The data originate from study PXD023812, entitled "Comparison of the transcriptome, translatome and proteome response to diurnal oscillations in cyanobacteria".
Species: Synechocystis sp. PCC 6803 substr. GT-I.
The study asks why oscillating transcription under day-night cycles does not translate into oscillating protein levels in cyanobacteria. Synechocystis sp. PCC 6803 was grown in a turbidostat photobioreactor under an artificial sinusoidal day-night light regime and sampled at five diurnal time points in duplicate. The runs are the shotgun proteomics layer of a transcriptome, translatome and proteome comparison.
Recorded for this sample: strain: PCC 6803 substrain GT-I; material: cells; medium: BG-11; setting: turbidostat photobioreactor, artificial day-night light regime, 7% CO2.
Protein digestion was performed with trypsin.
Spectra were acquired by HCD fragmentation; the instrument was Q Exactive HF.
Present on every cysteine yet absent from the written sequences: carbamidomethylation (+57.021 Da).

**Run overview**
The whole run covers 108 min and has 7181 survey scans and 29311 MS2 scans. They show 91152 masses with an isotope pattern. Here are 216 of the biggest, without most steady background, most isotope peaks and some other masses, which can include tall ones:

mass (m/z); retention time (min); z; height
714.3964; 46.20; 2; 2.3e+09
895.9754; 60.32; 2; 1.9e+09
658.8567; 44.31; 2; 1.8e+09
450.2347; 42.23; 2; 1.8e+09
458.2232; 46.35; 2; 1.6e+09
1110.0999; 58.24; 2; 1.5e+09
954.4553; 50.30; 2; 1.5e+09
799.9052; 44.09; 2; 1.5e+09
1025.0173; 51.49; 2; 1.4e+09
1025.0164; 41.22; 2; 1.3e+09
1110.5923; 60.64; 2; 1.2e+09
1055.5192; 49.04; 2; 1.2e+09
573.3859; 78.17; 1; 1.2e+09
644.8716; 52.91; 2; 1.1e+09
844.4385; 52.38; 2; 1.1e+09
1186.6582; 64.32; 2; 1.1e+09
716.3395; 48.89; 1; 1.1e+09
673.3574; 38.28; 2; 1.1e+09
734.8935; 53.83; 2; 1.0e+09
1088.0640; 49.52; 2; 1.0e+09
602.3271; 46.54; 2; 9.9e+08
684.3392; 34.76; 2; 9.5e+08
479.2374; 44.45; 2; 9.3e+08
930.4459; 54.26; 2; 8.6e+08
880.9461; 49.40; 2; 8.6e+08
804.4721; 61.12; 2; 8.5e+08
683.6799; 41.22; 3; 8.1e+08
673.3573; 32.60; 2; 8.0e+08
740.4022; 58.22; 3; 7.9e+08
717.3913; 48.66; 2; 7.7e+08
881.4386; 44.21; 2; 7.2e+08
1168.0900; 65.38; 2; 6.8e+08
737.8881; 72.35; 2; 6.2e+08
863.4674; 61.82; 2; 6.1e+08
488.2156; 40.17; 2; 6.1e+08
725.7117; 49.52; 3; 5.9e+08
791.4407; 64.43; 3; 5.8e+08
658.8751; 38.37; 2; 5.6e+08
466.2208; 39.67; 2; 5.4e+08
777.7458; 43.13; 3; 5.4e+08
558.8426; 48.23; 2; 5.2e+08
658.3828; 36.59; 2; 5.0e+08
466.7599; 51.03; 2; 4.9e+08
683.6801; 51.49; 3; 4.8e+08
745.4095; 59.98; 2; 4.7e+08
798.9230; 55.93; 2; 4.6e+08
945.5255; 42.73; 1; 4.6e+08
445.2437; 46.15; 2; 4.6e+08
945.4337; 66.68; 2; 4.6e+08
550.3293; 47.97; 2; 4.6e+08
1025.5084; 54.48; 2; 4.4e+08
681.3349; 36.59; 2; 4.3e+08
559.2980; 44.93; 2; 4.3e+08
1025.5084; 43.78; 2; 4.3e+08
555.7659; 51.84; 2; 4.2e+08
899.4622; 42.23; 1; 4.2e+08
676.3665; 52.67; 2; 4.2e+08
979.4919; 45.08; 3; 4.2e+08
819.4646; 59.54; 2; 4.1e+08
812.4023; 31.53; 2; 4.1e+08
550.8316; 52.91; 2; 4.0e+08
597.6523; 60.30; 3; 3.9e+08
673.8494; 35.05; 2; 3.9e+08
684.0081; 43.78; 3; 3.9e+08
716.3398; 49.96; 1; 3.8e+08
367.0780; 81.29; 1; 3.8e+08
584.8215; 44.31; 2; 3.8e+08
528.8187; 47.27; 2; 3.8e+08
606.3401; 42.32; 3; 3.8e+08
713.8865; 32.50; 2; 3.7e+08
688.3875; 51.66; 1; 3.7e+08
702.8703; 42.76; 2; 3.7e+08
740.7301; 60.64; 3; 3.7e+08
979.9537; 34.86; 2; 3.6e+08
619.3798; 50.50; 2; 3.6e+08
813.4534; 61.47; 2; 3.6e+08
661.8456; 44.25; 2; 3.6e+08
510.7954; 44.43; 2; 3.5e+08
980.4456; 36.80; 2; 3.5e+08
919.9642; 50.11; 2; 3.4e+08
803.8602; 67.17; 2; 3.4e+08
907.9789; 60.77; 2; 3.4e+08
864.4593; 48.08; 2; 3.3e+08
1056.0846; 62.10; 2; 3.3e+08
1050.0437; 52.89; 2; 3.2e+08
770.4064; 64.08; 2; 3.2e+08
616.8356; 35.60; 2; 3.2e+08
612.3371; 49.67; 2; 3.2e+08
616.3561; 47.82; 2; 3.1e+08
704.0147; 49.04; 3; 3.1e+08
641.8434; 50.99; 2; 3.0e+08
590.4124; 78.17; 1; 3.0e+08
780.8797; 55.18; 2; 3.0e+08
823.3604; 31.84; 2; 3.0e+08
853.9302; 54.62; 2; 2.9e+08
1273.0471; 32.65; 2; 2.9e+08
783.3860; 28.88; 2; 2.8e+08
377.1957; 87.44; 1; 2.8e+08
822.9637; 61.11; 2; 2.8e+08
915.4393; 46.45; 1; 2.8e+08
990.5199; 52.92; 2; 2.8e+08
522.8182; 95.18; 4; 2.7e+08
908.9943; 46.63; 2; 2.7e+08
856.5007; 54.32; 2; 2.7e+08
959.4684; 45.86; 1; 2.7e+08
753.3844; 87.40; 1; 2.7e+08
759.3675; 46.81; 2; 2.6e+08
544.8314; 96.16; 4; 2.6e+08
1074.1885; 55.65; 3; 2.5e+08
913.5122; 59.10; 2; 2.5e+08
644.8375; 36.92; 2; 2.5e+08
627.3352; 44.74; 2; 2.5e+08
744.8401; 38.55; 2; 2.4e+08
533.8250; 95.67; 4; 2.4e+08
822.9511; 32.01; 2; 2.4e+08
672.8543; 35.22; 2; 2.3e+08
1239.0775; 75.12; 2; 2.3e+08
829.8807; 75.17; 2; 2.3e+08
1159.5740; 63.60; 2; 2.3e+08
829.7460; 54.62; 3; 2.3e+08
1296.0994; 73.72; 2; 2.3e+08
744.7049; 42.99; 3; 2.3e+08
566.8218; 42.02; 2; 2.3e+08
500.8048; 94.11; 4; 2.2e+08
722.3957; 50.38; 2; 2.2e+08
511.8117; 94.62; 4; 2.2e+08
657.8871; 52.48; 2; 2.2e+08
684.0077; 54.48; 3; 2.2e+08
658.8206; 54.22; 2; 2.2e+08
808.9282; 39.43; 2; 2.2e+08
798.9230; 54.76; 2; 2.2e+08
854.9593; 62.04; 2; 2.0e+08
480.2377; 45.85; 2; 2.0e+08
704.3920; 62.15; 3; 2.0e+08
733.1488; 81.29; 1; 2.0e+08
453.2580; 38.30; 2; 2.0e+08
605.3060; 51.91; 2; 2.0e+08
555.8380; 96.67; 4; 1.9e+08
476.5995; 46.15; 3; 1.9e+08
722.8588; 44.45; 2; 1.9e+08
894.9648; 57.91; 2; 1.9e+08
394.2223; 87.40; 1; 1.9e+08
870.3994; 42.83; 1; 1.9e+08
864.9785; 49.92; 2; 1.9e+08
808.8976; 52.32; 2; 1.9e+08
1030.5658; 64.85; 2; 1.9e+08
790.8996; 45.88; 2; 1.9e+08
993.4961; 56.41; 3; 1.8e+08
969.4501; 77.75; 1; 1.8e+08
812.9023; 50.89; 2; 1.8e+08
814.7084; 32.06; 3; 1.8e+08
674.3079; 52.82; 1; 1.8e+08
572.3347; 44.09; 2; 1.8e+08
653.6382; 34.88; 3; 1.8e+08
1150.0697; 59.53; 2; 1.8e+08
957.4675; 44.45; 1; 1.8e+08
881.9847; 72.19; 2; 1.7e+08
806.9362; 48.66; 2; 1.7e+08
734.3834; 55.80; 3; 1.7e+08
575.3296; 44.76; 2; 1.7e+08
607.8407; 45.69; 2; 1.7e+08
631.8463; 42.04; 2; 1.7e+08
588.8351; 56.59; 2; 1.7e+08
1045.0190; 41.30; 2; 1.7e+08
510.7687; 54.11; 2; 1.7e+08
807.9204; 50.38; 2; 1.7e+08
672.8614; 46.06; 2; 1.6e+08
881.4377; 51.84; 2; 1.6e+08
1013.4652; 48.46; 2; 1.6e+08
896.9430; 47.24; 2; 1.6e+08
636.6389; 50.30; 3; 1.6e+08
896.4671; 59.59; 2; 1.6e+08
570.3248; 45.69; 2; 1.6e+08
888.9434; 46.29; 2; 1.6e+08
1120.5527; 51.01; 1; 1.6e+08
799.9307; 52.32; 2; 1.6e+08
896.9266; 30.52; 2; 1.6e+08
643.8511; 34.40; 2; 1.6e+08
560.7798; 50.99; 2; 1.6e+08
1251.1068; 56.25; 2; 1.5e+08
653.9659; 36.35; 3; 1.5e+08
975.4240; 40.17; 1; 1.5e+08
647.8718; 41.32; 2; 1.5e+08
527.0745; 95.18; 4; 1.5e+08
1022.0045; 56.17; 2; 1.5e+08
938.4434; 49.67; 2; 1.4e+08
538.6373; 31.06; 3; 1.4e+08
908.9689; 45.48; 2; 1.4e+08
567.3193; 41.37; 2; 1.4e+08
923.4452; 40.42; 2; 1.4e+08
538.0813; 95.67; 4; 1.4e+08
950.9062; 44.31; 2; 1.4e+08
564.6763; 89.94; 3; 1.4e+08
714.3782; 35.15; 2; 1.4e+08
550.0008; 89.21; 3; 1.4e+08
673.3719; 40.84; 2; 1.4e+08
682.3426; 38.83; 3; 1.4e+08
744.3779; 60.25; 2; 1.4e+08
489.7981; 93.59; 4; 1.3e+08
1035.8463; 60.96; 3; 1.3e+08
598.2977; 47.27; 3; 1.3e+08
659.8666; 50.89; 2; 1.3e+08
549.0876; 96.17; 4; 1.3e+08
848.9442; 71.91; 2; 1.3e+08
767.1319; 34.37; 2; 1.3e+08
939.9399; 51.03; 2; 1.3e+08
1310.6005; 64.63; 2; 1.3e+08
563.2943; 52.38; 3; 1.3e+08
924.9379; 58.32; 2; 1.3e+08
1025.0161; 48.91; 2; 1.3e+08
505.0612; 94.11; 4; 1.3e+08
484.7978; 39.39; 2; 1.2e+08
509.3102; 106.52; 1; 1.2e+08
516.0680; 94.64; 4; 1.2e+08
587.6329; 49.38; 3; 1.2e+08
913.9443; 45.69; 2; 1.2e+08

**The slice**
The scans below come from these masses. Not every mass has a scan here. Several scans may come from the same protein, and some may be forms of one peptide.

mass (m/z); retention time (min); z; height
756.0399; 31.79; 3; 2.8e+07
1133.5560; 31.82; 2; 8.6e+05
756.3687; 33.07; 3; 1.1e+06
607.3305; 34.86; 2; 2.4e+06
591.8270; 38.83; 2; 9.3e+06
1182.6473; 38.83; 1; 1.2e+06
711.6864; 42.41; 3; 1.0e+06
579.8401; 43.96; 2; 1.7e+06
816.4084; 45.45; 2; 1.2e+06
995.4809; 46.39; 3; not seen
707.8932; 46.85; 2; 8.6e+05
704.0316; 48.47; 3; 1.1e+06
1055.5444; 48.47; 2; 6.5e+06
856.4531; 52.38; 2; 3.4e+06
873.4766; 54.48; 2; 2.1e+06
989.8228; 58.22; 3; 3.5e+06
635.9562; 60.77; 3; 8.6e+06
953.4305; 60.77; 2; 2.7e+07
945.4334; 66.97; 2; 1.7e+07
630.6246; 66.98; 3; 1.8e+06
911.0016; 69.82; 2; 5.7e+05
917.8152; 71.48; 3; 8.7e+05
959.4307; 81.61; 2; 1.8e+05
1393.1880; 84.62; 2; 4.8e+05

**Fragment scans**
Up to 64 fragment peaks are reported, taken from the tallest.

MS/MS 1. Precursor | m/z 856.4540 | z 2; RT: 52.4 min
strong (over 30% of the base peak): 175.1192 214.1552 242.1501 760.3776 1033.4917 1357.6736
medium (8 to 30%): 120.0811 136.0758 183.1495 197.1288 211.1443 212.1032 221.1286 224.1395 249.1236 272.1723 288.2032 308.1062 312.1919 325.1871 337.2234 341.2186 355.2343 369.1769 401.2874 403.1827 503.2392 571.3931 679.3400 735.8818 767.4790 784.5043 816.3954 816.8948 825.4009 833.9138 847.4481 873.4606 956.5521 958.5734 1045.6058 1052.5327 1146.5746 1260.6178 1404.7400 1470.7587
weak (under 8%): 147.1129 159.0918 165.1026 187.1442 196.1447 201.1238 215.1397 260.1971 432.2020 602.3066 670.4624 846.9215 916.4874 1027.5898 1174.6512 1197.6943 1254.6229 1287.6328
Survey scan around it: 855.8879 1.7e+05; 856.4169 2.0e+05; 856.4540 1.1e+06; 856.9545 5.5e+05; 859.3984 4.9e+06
Explained peaks: 175.1192: y1 +R, 272.1723: y2 +P, 432.2020: y3 +C, 503.2392: y4 +A, 602.3066: y5 +V, 760.3776: y7 +GT, 873.4606: y8 +L, 1033.4917: y9 +C, 1146.5746: y10 +L, 1260.6178: y11 +N, 1357.6736: y12 +P, 679.3400: y12++, 1470.7587: y13 +L, 735.8818: y13++, 242.1501: b2 +QI, 355.2343: b3 +L, 224.1395: b2-H2O, 337.2234: b3-H2O, 214.1552: a2, 847.4481: precursor-H2O++, 183.1495: int. LP-CO, 201.1238: int. TV, 211.1443: int. LP, 212.1032: int. PN, 325.1871: int. LPN
Top candidate: QILPNLCLGTVACPR (99%)
Source protein: histidine kinase (sll0790, Q55941)

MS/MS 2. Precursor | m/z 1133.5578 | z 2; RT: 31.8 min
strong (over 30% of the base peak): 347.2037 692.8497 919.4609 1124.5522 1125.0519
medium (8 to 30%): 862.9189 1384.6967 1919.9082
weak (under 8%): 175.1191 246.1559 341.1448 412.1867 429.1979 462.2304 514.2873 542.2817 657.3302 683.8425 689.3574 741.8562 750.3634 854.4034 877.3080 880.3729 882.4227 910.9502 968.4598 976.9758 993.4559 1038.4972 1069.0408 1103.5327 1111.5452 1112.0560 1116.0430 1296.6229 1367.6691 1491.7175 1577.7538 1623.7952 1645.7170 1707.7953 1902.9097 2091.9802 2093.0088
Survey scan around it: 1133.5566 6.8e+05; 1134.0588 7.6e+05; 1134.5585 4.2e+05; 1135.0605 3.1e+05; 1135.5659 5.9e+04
Explained peaks: 175.1191: y1 +R, 246.1559: y2 +A, 347.2037: y3 +T, 462.2304: y4 +D, 689.3574: y6 +VQ, 657.3302: y11++, 1384.6967: y12 +A, 692.8497: y12++, 750.3634: y13++ +D, 862.9189: y15++ +PQ, 919.4609: y16++ +L, 976.9758: y17++ +D, 1069.0408: y19++ +AI, 429.1979: b4, 542.2817: b5 +L, 882.4227: b8 +PQD, 1577.7538: b14, 1919.9082: b17 +VQD, 2091.9802: b19 +TA, 1296.6229: y11-NH3, 1367.6691: y12-NH3, 683.8425: y12-H2O++, 741.8562: y13-NH3++, 1707.7953: y15-NH3, 854.4034: y15-NH3++, 910.9502: y16-NH3++, 968.4598: y17-NH3++, 514.2873: a5, 1124.5522: precursor-H2O++, 1125.0519: precursor-NH3++, 341.1448: int. PQD
Top candidate: EAIDLPQDAPNRQEVQDTAR (99%)
Source protein: Photosystem II lipoprotein Psb27 (psb27, P74367)

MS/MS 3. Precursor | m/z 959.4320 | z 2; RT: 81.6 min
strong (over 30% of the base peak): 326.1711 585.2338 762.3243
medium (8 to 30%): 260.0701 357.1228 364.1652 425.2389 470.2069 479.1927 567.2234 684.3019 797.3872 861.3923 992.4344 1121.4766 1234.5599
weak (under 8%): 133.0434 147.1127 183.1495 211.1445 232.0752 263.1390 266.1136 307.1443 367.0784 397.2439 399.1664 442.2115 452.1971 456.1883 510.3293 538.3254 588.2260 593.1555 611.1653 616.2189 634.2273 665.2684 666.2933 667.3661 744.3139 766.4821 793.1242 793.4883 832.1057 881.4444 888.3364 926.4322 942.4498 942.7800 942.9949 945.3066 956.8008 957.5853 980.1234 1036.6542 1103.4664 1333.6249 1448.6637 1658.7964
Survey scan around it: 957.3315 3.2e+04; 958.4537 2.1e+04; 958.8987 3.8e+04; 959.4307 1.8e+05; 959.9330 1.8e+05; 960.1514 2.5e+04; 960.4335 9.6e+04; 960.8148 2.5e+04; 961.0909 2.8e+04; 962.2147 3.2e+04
Explained peaks: 147.1127: y1 +K, 307.1443: y2 +C, 364.1652: y3 +G, 479.1927: y4 +D, 665.2684: y5 +W, 762.3243: y6 +P, 861.3923: y7 +V, 992.4344: y8 +M, 1121.4766: y9 +E, 1234.5599: y10 +L, 1333.6249: y11 +V, 1448.6637: y12 +D, 1658.7964: y14 +PL, 260.0701: b2 +[Formyl]-AC, 357.1228: b3 +P, 470.2069: b4 +L, 585.2338: b5 +D, 684.3019: b6 +V, 797.3872: b7 +L, 926.4322: b8 +E, 744.3139: y6-H2O, 1103.4664: y9-H2O, 452.1971: b4-H2O, 567.2234: b5-H2O, 666.2933: b6-H2O, 232.0752: a2, 442.2115: a4, 183.1495: int. PL-CO, 211.1445: int. PL, 326.1711: int. PLD, 399.1664: int. PWD, 425.2389: int. PLDV, 456.1883: int. PWDG, 538.3254: int. PLDVL, 616.2189: int. PWDGC, 667.3661: int. PLDVLE, 133.0434: imm(C(cam))
Top candidate: [Formyl]-ACPLDVLEMVPWDGCK (90%)
Source protein: Photosystem I iron-sulfur center (psaC, P32422)

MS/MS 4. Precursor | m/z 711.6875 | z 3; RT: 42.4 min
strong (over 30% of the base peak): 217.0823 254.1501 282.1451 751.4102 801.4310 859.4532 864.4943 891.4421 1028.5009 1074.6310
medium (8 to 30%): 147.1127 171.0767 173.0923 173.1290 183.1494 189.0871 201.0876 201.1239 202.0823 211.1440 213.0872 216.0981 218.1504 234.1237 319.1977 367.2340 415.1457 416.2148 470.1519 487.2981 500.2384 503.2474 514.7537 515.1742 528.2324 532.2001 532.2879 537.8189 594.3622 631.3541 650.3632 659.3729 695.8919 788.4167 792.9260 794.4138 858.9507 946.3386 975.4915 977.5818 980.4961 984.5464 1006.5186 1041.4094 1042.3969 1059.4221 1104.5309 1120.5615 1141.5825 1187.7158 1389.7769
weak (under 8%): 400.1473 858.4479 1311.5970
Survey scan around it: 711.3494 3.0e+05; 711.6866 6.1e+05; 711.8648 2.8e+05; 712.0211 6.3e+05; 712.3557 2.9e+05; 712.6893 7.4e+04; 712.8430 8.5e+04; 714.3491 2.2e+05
Explained peaks: 147.1127: y1 +K, 487.2981: y4 +SRP, 650.3632: y5 +Y, 751.4102: y6 +T, 864.4943: y7 +L, 977.5818: y8 +L, 1074.6310: y9 +P, 537.8189: y9++, 1187.7158: y10 +L, 594.3622: y10++, 1389.7769: y12 +SD, 801.4310: y14++ +PD, 858.4479: y15++ +N, 217.0823: b2 +TD, 532.2001: b5 +SNN, 946.3386: b9, 1059.4221: b10 +L, 400.1473: b4-H2O, 515.1742: b5-NH3, 1041.4094: b10-H2O, 1042.3969: b10-NH3, 189.0871: a2, 183.1494: int. LP-CO, 202.0823: int. SN, 211.1440: int. LP, 213.0872: int. PD, 415.1457: int. PDSD, 528.2324: int. PDSDL, 858.9507: y15++ isotope
Top candidate: TDSNNPDSDLPLLTYSRPK (99%)
Source protein: Slr1624 protein (slr1624, P74339)
Another precursor seems to contribute: AETNFAEEVAAAAK (2+), giving 201.0876: b2, 218.1504: y2, 659.3729: y7, 788.4167: y8, 859.4532: y9, 1006.5186: y10, 1120.5615: y11

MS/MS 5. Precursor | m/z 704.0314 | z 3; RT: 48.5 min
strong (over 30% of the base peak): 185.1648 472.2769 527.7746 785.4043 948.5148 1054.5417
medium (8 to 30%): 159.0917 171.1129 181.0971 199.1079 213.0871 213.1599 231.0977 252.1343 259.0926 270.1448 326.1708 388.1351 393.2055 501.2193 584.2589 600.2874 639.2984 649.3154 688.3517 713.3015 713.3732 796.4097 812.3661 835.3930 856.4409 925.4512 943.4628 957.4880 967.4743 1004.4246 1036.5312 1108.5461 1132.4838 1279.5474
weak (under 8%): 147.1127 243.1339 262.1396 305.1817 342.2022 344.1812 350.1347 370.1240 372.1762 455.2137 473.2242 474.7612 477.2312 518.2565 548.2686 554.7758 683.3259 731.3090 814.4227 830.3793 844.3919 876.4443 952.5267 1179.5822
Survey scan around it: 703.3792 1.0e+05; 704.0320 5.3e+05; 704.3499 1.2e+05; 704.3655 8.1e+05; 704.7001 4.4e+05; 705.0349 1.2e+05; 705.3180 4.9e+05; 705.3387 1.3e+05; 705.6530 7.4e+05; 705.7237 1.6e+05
Explained peaks: 147.1127: y1 +K, 262.1396: y2 +D, 472.2769: y4 +PL, 688.3517: y6 +SE, 785.4043: y7 +P, 393.2055: y7++, 856.4409: y8 +A, 957.4880: y9 +T, 1054.5417: y10 +P, 527.7746: y10++, 213.1599: b2 +VI, 342.2022: b3 +E, 600.2874: b5 +EE, 713.3732: b6 +I, 814.4227: b7 +T, 943.4628: b8 +E, 1036.5312: y10-H2O, 796.4097: b7-H2O, 925.4512: b8-H2O, 185.1648: a2, 171.1129: int. PT-CO, 181.0971: int. PT-H2O, 199.1079: int. PT, 213.0871: int. TE-H2O, 231.0977: int. TE, 243.1339: int. IE, 252.1343: int. PTA-H2O, 259.0926: int. EE, 270.1448: int. PTA, 326.1708: int. PLD, 344.1812: int. EIT, 370.1240: int. EEE-H2O, 372.1762: int. IEE, 388.1351: int. EEE, 455.2137: int. EPLD, 473.2242: int. EEIT, 501.2193: int. IEEE, 639.2984: int. PSEPLD
Top candidate: VIEEEITELPTAPSEPLDK (99%)
Source protein: Slr1624 protein (slr1624, P74339)

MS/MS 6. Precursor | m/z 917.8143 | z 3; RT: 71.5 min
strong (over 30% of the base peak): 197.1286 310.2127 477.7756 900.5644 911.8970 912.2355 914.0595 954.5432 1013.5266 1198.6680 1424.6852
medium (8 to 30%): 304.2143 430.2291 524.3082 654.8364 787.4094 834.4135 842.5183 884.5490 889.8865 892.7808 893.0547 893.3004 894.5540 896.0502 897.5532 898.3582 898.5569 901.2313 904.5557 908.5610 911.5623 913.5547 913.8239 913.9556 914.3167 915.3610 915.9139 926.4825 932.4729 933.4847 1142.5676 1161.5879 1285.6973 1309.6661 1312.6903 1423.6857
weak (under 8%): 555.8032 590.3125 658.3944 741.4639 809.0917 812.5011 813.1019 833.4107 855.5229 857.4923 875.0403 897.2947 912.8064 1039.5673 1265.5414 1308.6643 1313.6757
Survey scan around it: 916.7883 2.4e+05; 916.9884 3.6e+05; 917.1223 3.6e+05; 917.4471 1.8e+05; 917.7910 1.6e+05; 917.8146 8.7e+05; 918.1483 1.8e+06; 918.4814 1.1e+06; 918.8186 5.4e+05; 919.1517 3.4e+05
Explained peaks: 658.3944: y6, 1013.5266: y9 +PEE, 1142.5676: y10 +E, 926.4825: b9, 1039.5673: b10 +I, 1161.5879: y22-NH3++, 1308.6643: b13-H2O
Top candidate: IPTTAELEAIASELGIEPEEIQAAQK (60%); alternatively none of these (40%)
Source protein: Slr1809 protein (slr1809, P73692), if the peptide is right

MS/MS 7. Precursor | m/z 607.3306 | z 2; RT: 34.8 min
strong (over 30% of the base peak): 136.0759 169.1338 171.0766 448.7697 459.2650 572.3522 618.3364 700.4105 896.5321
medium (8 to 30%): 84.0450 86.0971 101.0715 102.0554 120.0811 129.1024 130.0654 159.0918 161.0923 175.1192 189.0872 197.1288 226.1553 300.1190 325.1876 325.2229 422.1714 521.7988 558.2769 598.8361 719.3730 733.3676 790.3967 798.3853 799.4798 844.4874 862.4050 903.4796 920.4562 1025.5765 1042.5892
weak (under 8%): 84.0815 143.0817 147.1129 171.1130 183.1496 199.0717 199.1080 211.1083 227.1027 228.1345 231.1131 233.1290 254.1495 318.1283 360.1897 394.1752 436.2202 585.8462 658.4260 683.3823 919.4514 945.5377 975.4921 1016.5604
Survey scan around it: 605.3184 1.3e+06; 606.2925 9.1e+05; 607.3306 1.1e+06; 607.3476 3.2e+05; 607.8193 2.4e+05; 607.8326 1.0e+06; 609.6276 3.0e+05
Explained peaks: 175.1192: y1 +R, 459.2650: y4 +GNL, 572.3522: y5 +L, 700.4105: y6 +Q, 799.4798: y7 +V, 896.5321: y8 +P, 448.7697: y8++, 1025.5765: y9 +E, 189.0872: b2 +TS, 318.1283: b3 +E, 683.3823: y6-NH3, 171.0766: b2-H2O, 300.1190: b3-H2O, 161.0923: a2, 325.1876: int. PVQ, 84.0450: imm(E-H2O), 86.0971: imm(L/I), 101.0715: imm(Q), 102.0554: imm(E)
Top candidate: TSEPVQLGNLR (99%)
Source protein: Slr1624 protein (slr1624, P74339)

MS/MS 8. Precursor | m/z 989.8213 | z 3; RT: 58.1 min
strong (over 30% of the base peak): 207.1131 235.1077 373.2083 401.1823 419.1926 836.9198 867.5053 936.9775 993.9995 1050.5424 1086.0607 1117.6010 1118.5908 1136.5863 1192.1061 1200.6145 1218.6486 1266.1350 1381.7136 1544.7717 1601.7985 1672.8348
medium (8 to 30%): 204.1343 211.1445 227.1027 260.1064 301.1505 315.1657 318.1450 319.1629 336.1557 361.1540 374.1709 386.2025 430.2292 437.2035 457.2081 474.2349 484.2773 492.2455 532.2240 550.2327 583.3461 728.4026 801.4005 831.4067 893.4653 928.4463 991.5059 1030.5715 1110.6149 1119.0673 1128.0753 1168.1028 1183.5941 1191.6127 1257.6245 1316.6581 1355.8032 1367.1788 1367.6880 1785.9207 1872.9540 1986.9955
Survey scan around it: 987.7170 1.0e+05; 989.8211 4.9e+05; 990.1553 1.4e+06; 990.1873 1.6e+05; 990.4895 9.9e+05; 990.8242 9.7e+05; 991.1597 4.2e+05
Explained peaks: 373.2083: y3 +PEK, 583.3461: y5 +PI, 867.5053: y8 +GAR, 1030.5715: y9 +Y, 1117.6010: y10 +S, 1218.6486: y11 +T, 1381.7136: y12 +Y, 1544.7717: y13 +Y, 1601.7985: y14 +G, 801.4005: y14++, 1672.8348: y15 +A, 836.9198: y15++, 1785.9207: y16 +L, 893.4653: y16++, 1872.9540: y17 +S, 936.9775: y17++, 1986.9955: y18 +N, 993.9995: y18++, 1050.5424: y19++ +L, 1086.0607: y20++ +A, 1136.5863: y21++ +T, 1200.6145: y22++ +Q, 1266.1350: y23++ +M, 1316.6581: y24++ +T, 1367.1788: y25++ +T, 235.1077: b2 +SF, 336.1557: b3 +T, 437.2035: b4 +T, 1128.0753: y21-NH3++, 1191.6127: y22-H2O++, 1192.1061: y22-NH3++, 1257.6245: y23-NH3++, 318.1450: b3-H2O, 419.1926: b4-H2O, 550.2327: b5-H2O, 207.1131: a2, 211.1445: int. PI, 227.1027: int. PE, 260.1064: int. MQ, 301.1505: int. QTA, 315.1657: int. LNS, 361.1540: int. TMQ, 386.2025: int. ALNS, 1367.6880: y25++ isotope
Top candidate: SFTTMQTALNSLAGYYTSYGARPIPEK (99%)
Source protein: Photosystem II lipoprotein Psb27 (psb27, P74367)

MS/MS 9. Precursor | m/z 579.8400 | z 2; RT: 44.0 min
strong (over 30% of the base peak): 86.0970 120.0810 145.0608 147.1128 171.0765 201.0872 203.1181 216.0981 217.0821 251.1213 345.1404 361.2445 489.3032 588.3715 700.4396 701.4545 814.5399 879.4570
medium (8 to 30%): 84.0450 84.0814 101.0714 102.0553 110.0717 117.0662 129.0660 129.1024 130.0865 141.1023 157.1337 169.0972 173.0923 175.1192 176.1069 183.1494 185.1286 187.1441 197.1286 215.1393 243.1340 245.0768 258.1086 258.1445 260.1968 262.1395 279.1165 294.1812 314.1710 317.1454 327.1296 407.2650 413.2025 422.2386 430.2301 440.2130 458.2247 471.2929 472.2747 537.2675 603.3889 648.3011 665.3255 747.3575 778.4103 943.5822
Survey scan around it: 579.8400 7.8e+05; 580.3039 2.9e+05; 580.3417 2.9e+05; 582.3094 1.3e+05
Explained peaks: 147.1128: y1 +K, 260.1968: y2 +L, 361.2445: y3 +T, 489.3032: y4 +Q, 588.3715: y5 +V, 701.4545: y6 +L, 814.5399: y7 +L, 943.5822: y8 +E, 145.0608: b2 +SG, 216.0981: b3 +A, 345.1404: b4 +E, 458.2247: b5 +L, 129.1024: y1-H2O, 130.0865: y1-NH3, 471.2929: y4-H2O, 472.2747: y4-NH3, 327.1296: b4-H2O, 440.2130: b5-H2O, 117.0662: a2, 317.1454: a4, 430.2301: a5, 129.0660: int. GA, 173.0923: int. AE-CO, 187.1441: int. TL-CO, 197.1286: int. TL-H2O, 201.0872: int. AE, 215.1393: int. TL, 243.1340: int. EL, 258.1086: int. GAE, 314.1710: int. AEL, 84.0450: imm(E-H2O), 84.0814: imm(K-NH3), 86.0970: imm(L/I), 101.0714: imm(Q), 102.0553: imm(E)
Top candidate: SGAELLVQTLK (99%)
Source protein: Methionyl-tRNA formyltransferase (fmt, Q55163)
Another precursor seems to contribute: FMTIQDFQK (2+), giving 279.1165: b2, 422.2386: y3, 537.2675: y4, 665.3255: y5, 778.4103: y6, 879.4570: y7

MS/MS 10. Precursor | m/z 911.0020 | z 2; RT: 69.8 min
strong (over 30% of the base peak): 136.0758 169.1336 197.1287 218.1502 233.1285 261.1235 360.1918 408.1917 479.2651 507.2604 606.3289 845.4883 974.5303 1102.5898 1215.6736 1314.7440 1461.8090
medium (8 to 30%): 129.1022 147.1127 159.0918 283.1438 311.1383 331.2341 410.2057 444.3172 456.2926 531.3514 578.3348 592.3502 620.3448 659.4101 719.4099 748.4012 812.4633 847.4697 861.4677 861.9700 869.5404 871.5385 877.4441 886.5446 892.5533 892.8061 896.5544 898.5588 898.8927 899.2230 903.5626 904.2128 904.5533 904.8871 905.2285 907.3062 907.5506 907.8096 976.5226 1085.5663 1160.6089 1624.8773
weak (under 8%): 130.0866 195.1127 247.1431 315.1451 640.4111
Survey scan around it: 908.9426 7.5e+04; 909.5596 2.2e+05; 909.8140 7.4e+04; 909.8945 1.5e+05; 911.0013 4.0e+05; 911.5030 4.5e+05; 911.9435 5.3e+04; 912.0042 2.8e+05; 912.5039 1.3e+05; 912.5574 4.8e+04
Explained peaks: 147.1127: y1 +K, 218.1502: y2 +A, 331.2341: y3 +L, 444.3172: y4 +L, 531.3514: y5 +S, 659.4101: y6 +Q, 845.4883: y7 +W, 974.5303: y8 +E, 1102.5898: y9 +Q, 1215.6736: y10 +L, 1314.7440: y11 +V, 1461.8090: y12 +F, 1624.8773: y13 +Y, 861.4677: y14++ +P, 197.1287: b2 +VP, 360.1918: b3 +Y, 507.2604: b4 +F, 606.3289: b5 +V, 719.4099: b6 +L, 847.4697: b7 +Q, 976.5226: b8 +E, 129.1022: y1-H2O, 130.0866: y1-NH3, 1085.5663: y9-NH3, 169.1336: a2, 479.2651: a4, 578.3348: a5, 233.1285: int. PY-CO, 247.1431: int. FV, 261.1235: int. PY, 283.1438: int. YF-CO, 311.1383: int. YF, 315.1451: int. WQ, 408.1917: int. PYF, 410.2057: int. YFV, 620.3448: int. PYFVL, 748.4012: int. PYFVLQ, 136.0758: imm(Y), 159.0918: imm(W), 861.9700: y14++ isotope
Top candidate: VPYFVLQEWQSLLAK (99%)
Source protein: Slr1260 protein (slr1260, P73800)

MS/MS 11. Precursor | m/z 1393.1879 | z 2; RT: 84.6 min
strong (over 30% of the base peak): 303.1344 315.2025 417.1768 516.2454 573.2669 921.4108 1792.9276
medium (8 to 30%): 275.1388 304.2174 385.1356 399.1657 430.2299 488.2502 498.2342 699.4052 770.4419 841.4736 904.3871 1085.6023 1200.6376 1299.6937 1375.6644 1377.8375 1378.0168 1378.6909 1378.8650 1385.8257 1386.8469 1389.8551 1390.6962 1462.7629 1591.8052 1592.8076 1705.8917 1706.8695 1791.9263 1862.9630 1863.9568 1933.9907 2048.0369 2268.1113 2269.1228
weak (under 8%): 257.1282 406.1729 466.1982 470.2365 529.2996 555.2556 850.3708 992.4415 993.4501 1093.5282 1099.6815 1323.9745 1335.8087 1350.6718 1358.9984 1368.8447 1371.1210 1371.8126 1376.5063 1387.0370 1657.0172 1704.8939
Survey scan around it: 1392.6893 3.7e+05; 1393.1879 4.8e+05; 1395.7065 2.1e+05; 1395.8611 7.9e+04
Explained peaks: none made
Top candidate: unassigned

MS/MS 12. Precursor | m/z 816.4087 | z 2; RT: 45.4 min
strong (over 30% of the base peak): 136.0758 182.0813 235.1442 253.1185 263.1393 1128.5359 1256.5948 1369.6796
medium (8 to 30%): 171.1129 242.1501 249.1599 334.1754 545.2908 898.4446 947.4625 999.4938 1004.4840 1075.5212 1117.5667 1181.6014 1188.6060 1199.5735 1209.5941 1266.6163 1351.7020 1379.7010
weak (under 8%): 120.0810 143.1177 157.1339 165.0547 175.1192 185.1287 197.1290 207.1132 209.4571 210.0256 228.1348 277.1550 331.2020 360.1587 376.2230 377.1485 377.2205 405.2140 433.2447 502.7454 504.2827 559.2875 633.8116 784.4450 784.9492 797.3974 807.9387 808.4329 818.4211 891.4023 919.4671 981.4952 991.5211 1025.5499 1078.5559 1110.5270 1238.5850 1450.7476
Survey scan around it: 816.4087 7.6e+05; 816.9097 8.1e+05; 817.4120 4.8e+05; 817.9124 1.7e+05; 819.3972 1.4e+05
Explained peaks: 182.0813: y1 +Y, 253.1185: y2 +A, 797.3974: y7, 898.4446: y8 +T, 999.4938: y9 +T, 1128.5359: y10 +E, 1199.5735: y11 +A, 1256.5948: y12 +G, 1369.6796: y13 +L, 263.1393: b2 +VY, 376.2230: b3 +L, 433.2447: b4 +G, 504.2827: b5 +A, 991.5211: b9, 1078.5559: b10 +S, 1209.5941: b11 +M, 1266.6163: b12 +G, 633.8116: b12++, 1379.7010: b13 +L, 1450.7476: b14 +A, 405.2140: y4-H2O, 1110.5270: y10-H2O, 1238.5850: y12-H2O, 235.1442: a2, 1181.6014: a11, 1351.7020: a13, 143.1177: int. LG-CO, 157.1339: int. LA-CO, 171.1129: int. LG, 185.1287: int. LA, 242.1501: int. LGA, 249.1599: int. YL-CO, 277.1550: int. YL, 334.1754: int. YLG, 136.0758: imm(Y)
Top candidate: VYLGAETTRSMGLAY (99%)
Source protein: Photosystem I iron-sulfur center (psaC, P32422)

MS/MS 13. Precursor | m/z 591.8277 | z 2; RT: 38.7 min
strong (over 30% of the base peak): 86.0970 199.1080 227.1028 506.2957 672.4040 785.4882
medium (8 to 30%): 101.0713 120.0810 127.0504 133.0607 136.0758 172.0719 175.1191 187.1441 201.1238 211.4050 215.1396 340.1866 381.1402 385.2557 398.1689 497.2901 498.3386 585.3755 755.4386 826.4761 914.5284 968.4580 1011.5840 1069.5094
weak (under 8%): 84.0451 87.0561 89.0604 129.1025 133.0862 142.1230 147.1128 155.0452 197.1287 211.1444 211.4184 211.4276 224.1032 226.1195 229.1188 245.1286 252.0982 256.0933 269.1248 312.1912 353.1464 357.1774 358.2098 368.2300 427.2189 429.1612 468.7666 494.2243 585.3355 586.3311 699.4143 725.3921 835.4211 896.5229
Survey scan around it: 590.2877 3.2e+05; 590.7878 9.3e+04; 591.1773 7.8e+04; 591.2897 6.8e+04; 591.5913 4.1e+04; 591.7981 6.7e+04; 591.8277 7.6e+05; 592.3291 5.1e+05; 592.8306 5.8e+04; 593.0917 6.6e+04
Explained peaks: 175.1191: y1 +R, 385.2557: y3 +PL, 498.3386: y4 +L, 585.3755: y5 +S, 672.4040: y6 +S, 785.4882: y7 +I, 914.5284: y8 +E, 1011.5840: y9 +P, 506.2957: y9++, 172.0719: b2 +GN, 269.1248: b3 +P, 398.1689: b4 +E, 368.2300: y3-NH3, 896.5229: y8-H2O, 497.2901: y9-H2O++, 155.0452: b2-NH3, 252.0982: b3-NH3, 381.1402: b4-NH3, 494.2243: b5-NH3, 199.1080: int. PE-CO, 201.1238: int. IS, 211.1444: int. LP, 227.1028: int. PE, 340.1866: int. PEI, 427.2189: int. PEIS, 84.0451: imm(E-H2O), 86.0970: imm(L/I), 87.0561: imm(N)
Top candidate: GNPEISSLPLR (99%)
Source protein: Sll1272 protein (sll1272, P73542)

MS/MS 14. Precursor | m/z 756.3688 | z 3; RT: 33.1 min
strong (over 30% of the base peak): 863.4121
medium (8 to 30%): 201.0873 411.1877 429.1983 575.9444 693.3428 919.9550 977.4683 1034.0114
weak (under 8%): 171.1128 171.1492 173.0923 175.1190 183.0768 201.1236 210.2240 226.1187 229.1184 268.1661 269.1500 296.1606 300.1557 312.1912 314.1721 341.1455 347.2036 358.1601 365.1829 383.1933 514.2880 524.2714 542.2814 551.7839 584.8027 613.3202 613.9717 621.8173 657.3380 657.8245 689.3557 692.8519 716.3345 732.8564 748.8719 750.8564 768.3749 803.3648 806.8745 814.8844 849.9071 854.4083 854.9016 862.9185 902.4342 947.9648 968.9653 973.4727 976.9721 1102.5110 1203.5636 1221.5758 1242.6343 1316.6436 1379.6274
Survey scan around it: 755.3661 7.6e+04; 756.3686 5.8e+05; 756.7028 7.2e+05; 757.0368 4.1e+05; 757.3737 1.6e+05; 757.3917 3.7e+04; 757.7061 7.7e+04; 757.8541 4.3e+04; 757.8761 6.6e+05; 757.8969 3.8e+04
Compared with scan 2, the neutral mass is about 0.98 Da heavier. Shared peaks include that scan's b4, b5, y1, y3 and y6. Shifted by that mass, divided by the ion's charge: scan 2's y11++ to 657.8245, y12++ to 693.3428, y13++ to 750.8564, y15++ to 863.4121, y16++ to 919.9550.
Explained peaks: 175.1190: y1 +R, 347.2036: y3 +TA, 689.3557: y6 +VQD, 551.7839: y9++ +RQE, 657.8245: y11++ +PN[Deamidated], 693.3428: y12++ +A, 750.8564: y13++ +D, 814.8844: y14++ +Q, 863.4121: y15++ +P, 919.9550: y16++ +L, 977.4683: y17++ +D, 1034.0114: y18++ +I, 201.0873: b2 +EA, 314.1721: b3 +I, 429.1983: b4 +D, 542.2814: b5 +L, 854.4083: y15-H2O++, 854.9016: y15-NH3++, 183.0768: b2-H2O, 296.1606: b3-H2O, 411.1877: b4-H2O, 524.2714: b5-H2O, 173.0923: a2, 514.2880: a5, 201.1236: int. ID-CO, 226.1187: int. PQ, 229.1184: int. ID, 300.1557: int. AID, 341.1455: int. PQD
Top candidate: EAIDLPQDAPN[Deamidated]RQEVQDTAR (98%)
Source protein: Photosystem II lipoprotein Psb27 (psb27, P74367)

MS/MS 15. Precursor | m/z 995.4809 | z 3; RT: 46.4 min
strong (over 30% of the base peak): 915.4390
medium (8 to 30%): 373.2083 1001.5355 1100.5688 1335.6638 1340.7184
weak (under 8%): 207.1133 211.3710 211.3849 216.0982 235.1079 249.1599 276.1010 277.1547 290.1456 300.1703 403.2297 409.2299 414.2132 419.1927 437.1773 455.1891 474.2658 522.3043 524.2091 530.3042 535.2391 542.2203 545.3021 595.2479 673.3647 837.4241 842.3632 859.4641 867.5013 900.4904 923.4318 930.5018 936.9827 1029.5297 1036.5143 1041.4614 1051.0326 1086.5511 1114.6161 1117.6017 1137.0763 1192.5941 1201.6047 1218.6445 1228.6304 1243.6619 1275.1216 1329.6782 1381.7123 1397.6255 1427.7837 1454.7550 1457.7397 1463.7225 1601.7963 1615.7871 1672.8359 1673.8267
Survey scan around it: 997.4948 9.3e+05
Relative to scan 8, this peptide measures about 16.98 Da heavier. The peaks in common include that scan's y3, y8, y10, y11, y12, y14, y15 and y17++.
Explained peaks: 373.2083: y3 +PEK, 867.5013: y8, 1117.6017: y10 +SY, 1218.6445: y11 +T, 1381.7123: y12 +Y, 1601.7963: y14 +GY, 1672.8359: y15 +A, 936.9827: y17++ +SL, 1051.0326: y19++ +LN[Deamidated], 1086.5511: y20++ +A, 1137.0763: y21++ +T, 235.1079: b2 +SF, 1100.5688: y10-NH3, 1192.5941: y22-NH3++, 419.1927: b4-H2O, 207.1133: a2, 455.1891: int. AGYY, 1673.8267: y15 isotope
Top candidate: SFTTM[Oxidation]QTALN[Deamidated]SLAGYYTSYGARPIPEK (85%); alternatively none of these (15%)
Source protein: Photosystem II lipoprotein Psb27 (psb27, P74367)

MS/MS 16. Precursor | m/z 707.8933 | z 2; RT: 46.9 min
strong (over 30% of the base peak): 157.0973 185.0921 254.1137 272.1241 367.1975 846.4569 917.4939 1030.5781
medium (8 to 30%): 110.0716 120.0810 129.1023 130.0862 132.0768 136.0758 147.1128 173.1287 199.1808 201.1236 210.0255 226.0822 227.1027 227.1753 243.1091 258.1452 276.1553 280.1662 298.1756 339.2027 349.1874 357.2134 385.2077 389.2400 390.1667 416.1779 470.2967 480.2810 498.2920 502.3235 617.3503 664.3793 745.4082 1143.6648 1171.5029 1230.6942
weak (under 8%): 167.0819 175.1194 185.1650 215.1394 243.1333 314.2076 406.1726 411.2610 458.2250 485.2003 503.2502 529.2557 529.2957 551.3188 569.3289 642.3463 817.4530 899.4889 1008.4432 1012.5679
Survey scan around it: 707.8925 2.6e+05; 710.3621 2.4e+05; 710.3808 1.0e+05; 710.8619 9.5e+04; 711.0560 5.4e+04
Explained peaks: 147.1128: y1 +K, 276.1553: y2 +E, 389.2400: y3 +L, 502.3235: y4 +I, 617.3503: y5 +D, 745.4082: y6 +Q, 846.4569: y7 +T, 917.4939: y8 +A, 1030.5781: y9 +L, 1143.6648: y10 +L, 1230.6942: y11 +S, 664.3793: y12++ +P, 185.0921: b2 +SP, 272.1241: b3 +S, 385.2077: b4 +L, 498.2920: b5 +L, 569.3289: b6 +A, 129.1023: y1-H2O, 130.0862: y1-NH3, 258.1452: y2-H2O, 899.4889: y8-H2O, 1012.5679: y9-H2O, 167.0819: b2-H2O, 254.1137: b3-H2O, 367.1975: b4-H2O, 480.2810: b5-H2O, 551.3188: b6-H2O, 157.0973: a2, 357.2134: a4, 470.2967: a5, 173.1287: int. SL-CO, 199.1808: int. LL-CO, 201.1236: int. SL, 215.1394: int. LE-CO, 227.1753: int. LL, 243.1333: int. LE, 280.1662: int. PSL-H2O, 298.1756: int. PSL, 314.2076: int. SLL, 411.2610: int. PSLL, 416.1779: int. ATQD, 458.2250: int. TQDI
Top candidate: SPSLLATQDILEK (99%)
Source protein: Sll1634 protein (sll1634, P73453)

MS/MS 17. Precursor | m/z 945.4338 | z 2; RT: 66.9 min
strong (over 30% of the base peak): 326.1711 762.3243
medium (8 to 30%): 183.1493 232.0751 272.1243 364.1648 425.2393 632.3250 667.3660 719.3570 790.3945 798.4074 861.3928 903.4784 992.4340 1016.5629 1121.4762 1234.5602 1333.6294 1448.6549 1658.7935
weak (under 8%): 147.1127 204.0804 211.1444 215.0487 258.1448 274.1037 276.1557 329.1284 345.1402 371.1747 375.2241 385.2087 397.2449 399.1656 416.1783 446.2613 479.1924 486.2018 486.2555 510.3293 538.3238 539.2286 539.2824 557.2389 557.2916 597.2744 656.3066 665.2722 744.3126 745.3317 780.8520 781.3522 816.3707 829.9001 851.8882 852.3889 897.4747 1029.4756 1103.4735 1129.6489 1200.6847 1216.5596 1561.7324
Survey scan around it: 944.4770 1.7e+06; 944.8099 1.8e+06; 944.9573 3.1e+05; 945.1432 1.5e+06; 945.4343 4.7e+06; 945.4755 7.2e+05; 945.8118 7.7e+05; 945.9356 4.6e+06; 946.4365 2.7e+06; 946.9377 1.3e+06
Compared with scan 3, the neutral mass is about 28.00 Da lighter. Shared peaks include that scan's y6, y7, y8, y9, y10, y11, y12 and y14. Moved by the same mass: scan 3's b2 to 232.0751, b3 to 329.1284, b5 to 557.2389, b6 to 656.3066.
Explained peaks: 147.1127: y1 +K, 364.1648: y3 +GC, 479.1924: y4 +D, 665.2722: y5 +W, 762.3243: y6 +P, 861.3928: y7 +V, 992.4340: y8 +M, 1121.4762: y9 +E, 1234.5602: y10 +L, 1333.6294: y11 +V, 1448.6549: y12 +D, 1561.7324: y13 +L, 1658.7935: y14 +P, 829.9001: y14++, 232.0751: b2 +AC, 329.1284: b3 +P, 557.2389: b5 +LD, 656.3066: b6 +V, 1029.4756: b9 +LEM, 744.3126: y6-H2O, 1103.4735: y9-H2O, 1216.5596: y10-H2O, 539.2286: b5-H2O, 204.0804: a2, 183.1493: int. PL-CO, 211.1444: int. PL, 326.1711: int. PLD, 371.1747: int. CPL, 399.1656: int. PWD, 425.2393: int. PLDV, 486.2018: int. CPLD, 538.3238: int. PLDVL, 667.3660: int. PLDVLE
Top candidate: ACPLDVLEMVPWDGCK (99%)
Source protein: Photosystem I iron-sulfur center (psaC, P32422)

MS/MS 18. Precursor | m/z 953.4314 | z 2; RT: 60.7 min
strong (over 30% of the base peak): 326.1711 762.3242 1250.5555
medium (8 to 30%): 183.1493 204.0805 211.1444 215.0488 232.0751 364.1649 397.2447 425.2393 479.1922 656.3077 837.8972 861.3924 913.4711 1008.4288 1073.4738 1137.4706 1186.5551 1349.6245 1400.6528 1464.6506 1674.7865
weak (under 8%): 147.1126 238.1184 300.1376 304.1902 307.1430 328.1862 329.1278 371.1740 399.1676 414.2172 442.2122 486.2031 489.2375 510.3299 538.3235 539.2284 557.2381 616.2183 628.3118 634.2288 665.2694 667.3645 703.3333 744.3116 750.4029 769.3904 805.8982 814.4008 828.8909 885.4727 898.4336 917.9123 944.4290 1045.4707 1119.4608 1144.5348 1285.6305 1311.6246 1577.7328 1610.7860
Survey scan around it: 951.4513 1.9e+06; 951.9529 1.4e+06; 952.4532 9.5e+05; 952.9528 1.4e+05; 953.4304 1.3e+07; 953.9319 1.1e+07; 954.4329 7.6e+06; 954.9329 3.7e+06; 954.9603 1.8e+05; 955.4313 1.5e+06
Against scan 17, this peptide measures about 16.00 Da heavier. Shared peaks include that scan's b5, b6, y1, y3, y4, y5, y6 and y7. Moved by the same mass: scan 17's b9 to 1045.4707, y8 to 1008.4288, y9 to 1137.4706, y10 to 1250.5555, y11 to 1349.6245.
Explained peaks: 147.1126: y1 +K, 307.1430: y2 +C, 364.1649: y3 +G, 479.1922: y4 +D, 665.2694: y5 +W, 762.3242: y6 +P, 861.3924: y7 +V, 1008.4288: y8 +M[Oxidation], 1137.4706: y9 +E, 1250.5555: y10 +L, 1349.6245: y11 +V, 1464.6506: y12 +D, 1577.7328: y13 +L, 1674.7865: y14 +P, 837.8972: y14++, 917.9123: y15++ +C, 232.0751: b2 +AC, 329.1278: b3 +P, 442.2122: b4 +L, 557.2381: b5 +D, 656.3077: b6 +V, 769.3904: b7 +L, 898.4336: b8 +E, 1045.4707: b9 +M[Oxidation], 1144.5348: b10 +V, 744.3116: y6-H2O, 1073.4738: y9-CH4SO, 1119.4608: y9-H2O, 1186.5551: y10-CH4SO, 1285.6305: y11-CH4SO, 1400.6528: y12-CH4SO, 1610.7860: y14-CH4SO, 805.8982: y14-CH4SO++, 828.8909: y14-H2O++, 539.2284: b5-H2O, 204.0805: a2, 414.2172: a4, 628.3118: a6, 944.4290: precursor-H2O++, 183.1493: int. PL-CO, 211.1444: int. PL, 326.1711: int. PLD, 328.1862: int. LDV, 371.1740: int. CPL, 399.1676: int. PWD, 425.2393: int. PLDV, 486.2031: int. CPLD, 489.2375: int. VLEM[Oxidation], 538.3235: int. PLDVL, 616.2183: int. PWDGC, 667.3645: int. PLDVLE
Top candidate: ACPLDVLEM[Oxidation]VPWDGCK (99%)
Source protein: Photosystem I iron-sulfur center (psaC, P32422)

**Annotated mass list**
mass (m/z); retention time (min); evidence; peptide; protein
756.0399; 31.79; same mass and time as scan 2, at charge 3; EAIDLPQDAPNRQEVQDTAR; psb27
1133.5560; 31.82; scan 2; EAIDLPQDAPNRQEVQDTAR; psb27
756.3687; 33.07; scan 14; EAIDLPQDAPN[Deamidated]RQEVQDTAR; psb27
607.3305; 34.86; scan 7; TSEPVQLGNLR; Slr1624 protein (P74339)
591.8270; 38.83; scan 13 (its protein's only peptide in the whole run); GNPEISSLPLR; Sll1272 protein (P73542) (rests on one peptide)
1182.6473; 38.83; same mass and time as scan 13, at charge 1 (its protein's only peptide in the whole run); GNPEISSLPLR; Sll1272 protein (P73542) (rests on one peptide)
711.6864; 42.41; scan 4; TDSNNPDSDLPLLTYSRPK; Slr1624 protein (P74339)
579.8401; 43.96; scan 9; SGAELLVQTLK; fmt
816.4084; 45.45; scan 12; VYLGAETTRSMGLAY; psaC
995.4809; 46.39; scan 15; SFTTM[Oxidation]QTALN[Deamidated]SLAGYYTSYGARPIPEK; psb27
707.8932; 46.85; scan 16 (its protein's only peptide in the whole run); SPSLLATQDILEK; Sll1634 protein (P73453) (rests on one peptide)
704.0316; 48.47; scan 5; VIEEEITELPTAPSEPLDK; Slr1624 protein (P74339)
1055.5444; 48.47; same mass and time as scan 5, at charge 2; VIEEEITELPTAPSEPLDK; Slr1624 protein (P74339)
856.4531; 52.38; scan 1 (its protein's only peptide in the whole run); QILPNLCLGTVACPR; histidine kinase (Q55941) (rests on one peptide)
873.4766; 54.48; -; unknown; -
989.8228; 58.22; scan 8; SFTTMQTALNSLAGYYTSYGARPIPEK; psb27
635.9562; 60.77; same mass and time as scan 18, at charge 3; ACPLDVLEM[Oxidation]VPWDGCK; psaC
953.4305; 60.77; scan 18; ACPLDVLEM[Oxidation]VPWDGCK; psaC
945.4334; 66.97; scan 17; ACPLDVLEMVPWDGCK; psaC
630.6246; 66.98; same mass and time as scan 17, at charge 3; ACPLDVLEMVPWDGCK; psaC
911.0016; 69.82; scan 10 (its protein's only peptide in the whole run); VPYFVLQEWQSLLAK; Slr1260 protein (P73800) (rests on one peptide)
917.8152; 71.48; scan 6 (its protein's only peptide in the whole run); IPTTAELEAIASELGIEPEEIQAAQK (uncertain); Slr1809 protein (P73692), if the peptide is right (rests on one peptide)
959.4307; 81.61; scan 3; [Formyl]-ACPLDVLEMVPWDGCK; psaC
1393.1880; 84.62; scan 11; unknown; -

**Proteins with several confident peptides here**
- Scans 2, 8, 14 and 15: 2 peptides of Photosystem II lipoprotein Psb27 (psb27, P74367). These scans cover residues 48-67 and 88-114 of its 134 residues.
- Scans 3, 12, 17 and 18: 2 peptides of Photosystem I iron-sulfur center (psaC, P32422). These scans cover residues 20-35 and 67-81 of its 81 residues.
- Scans 4, 5 and 7: 3 peptides of Slr1624 protein (slr1624, P74339). These scans cover residues 52-62, 183-201 and 432-450 of its 458 residues.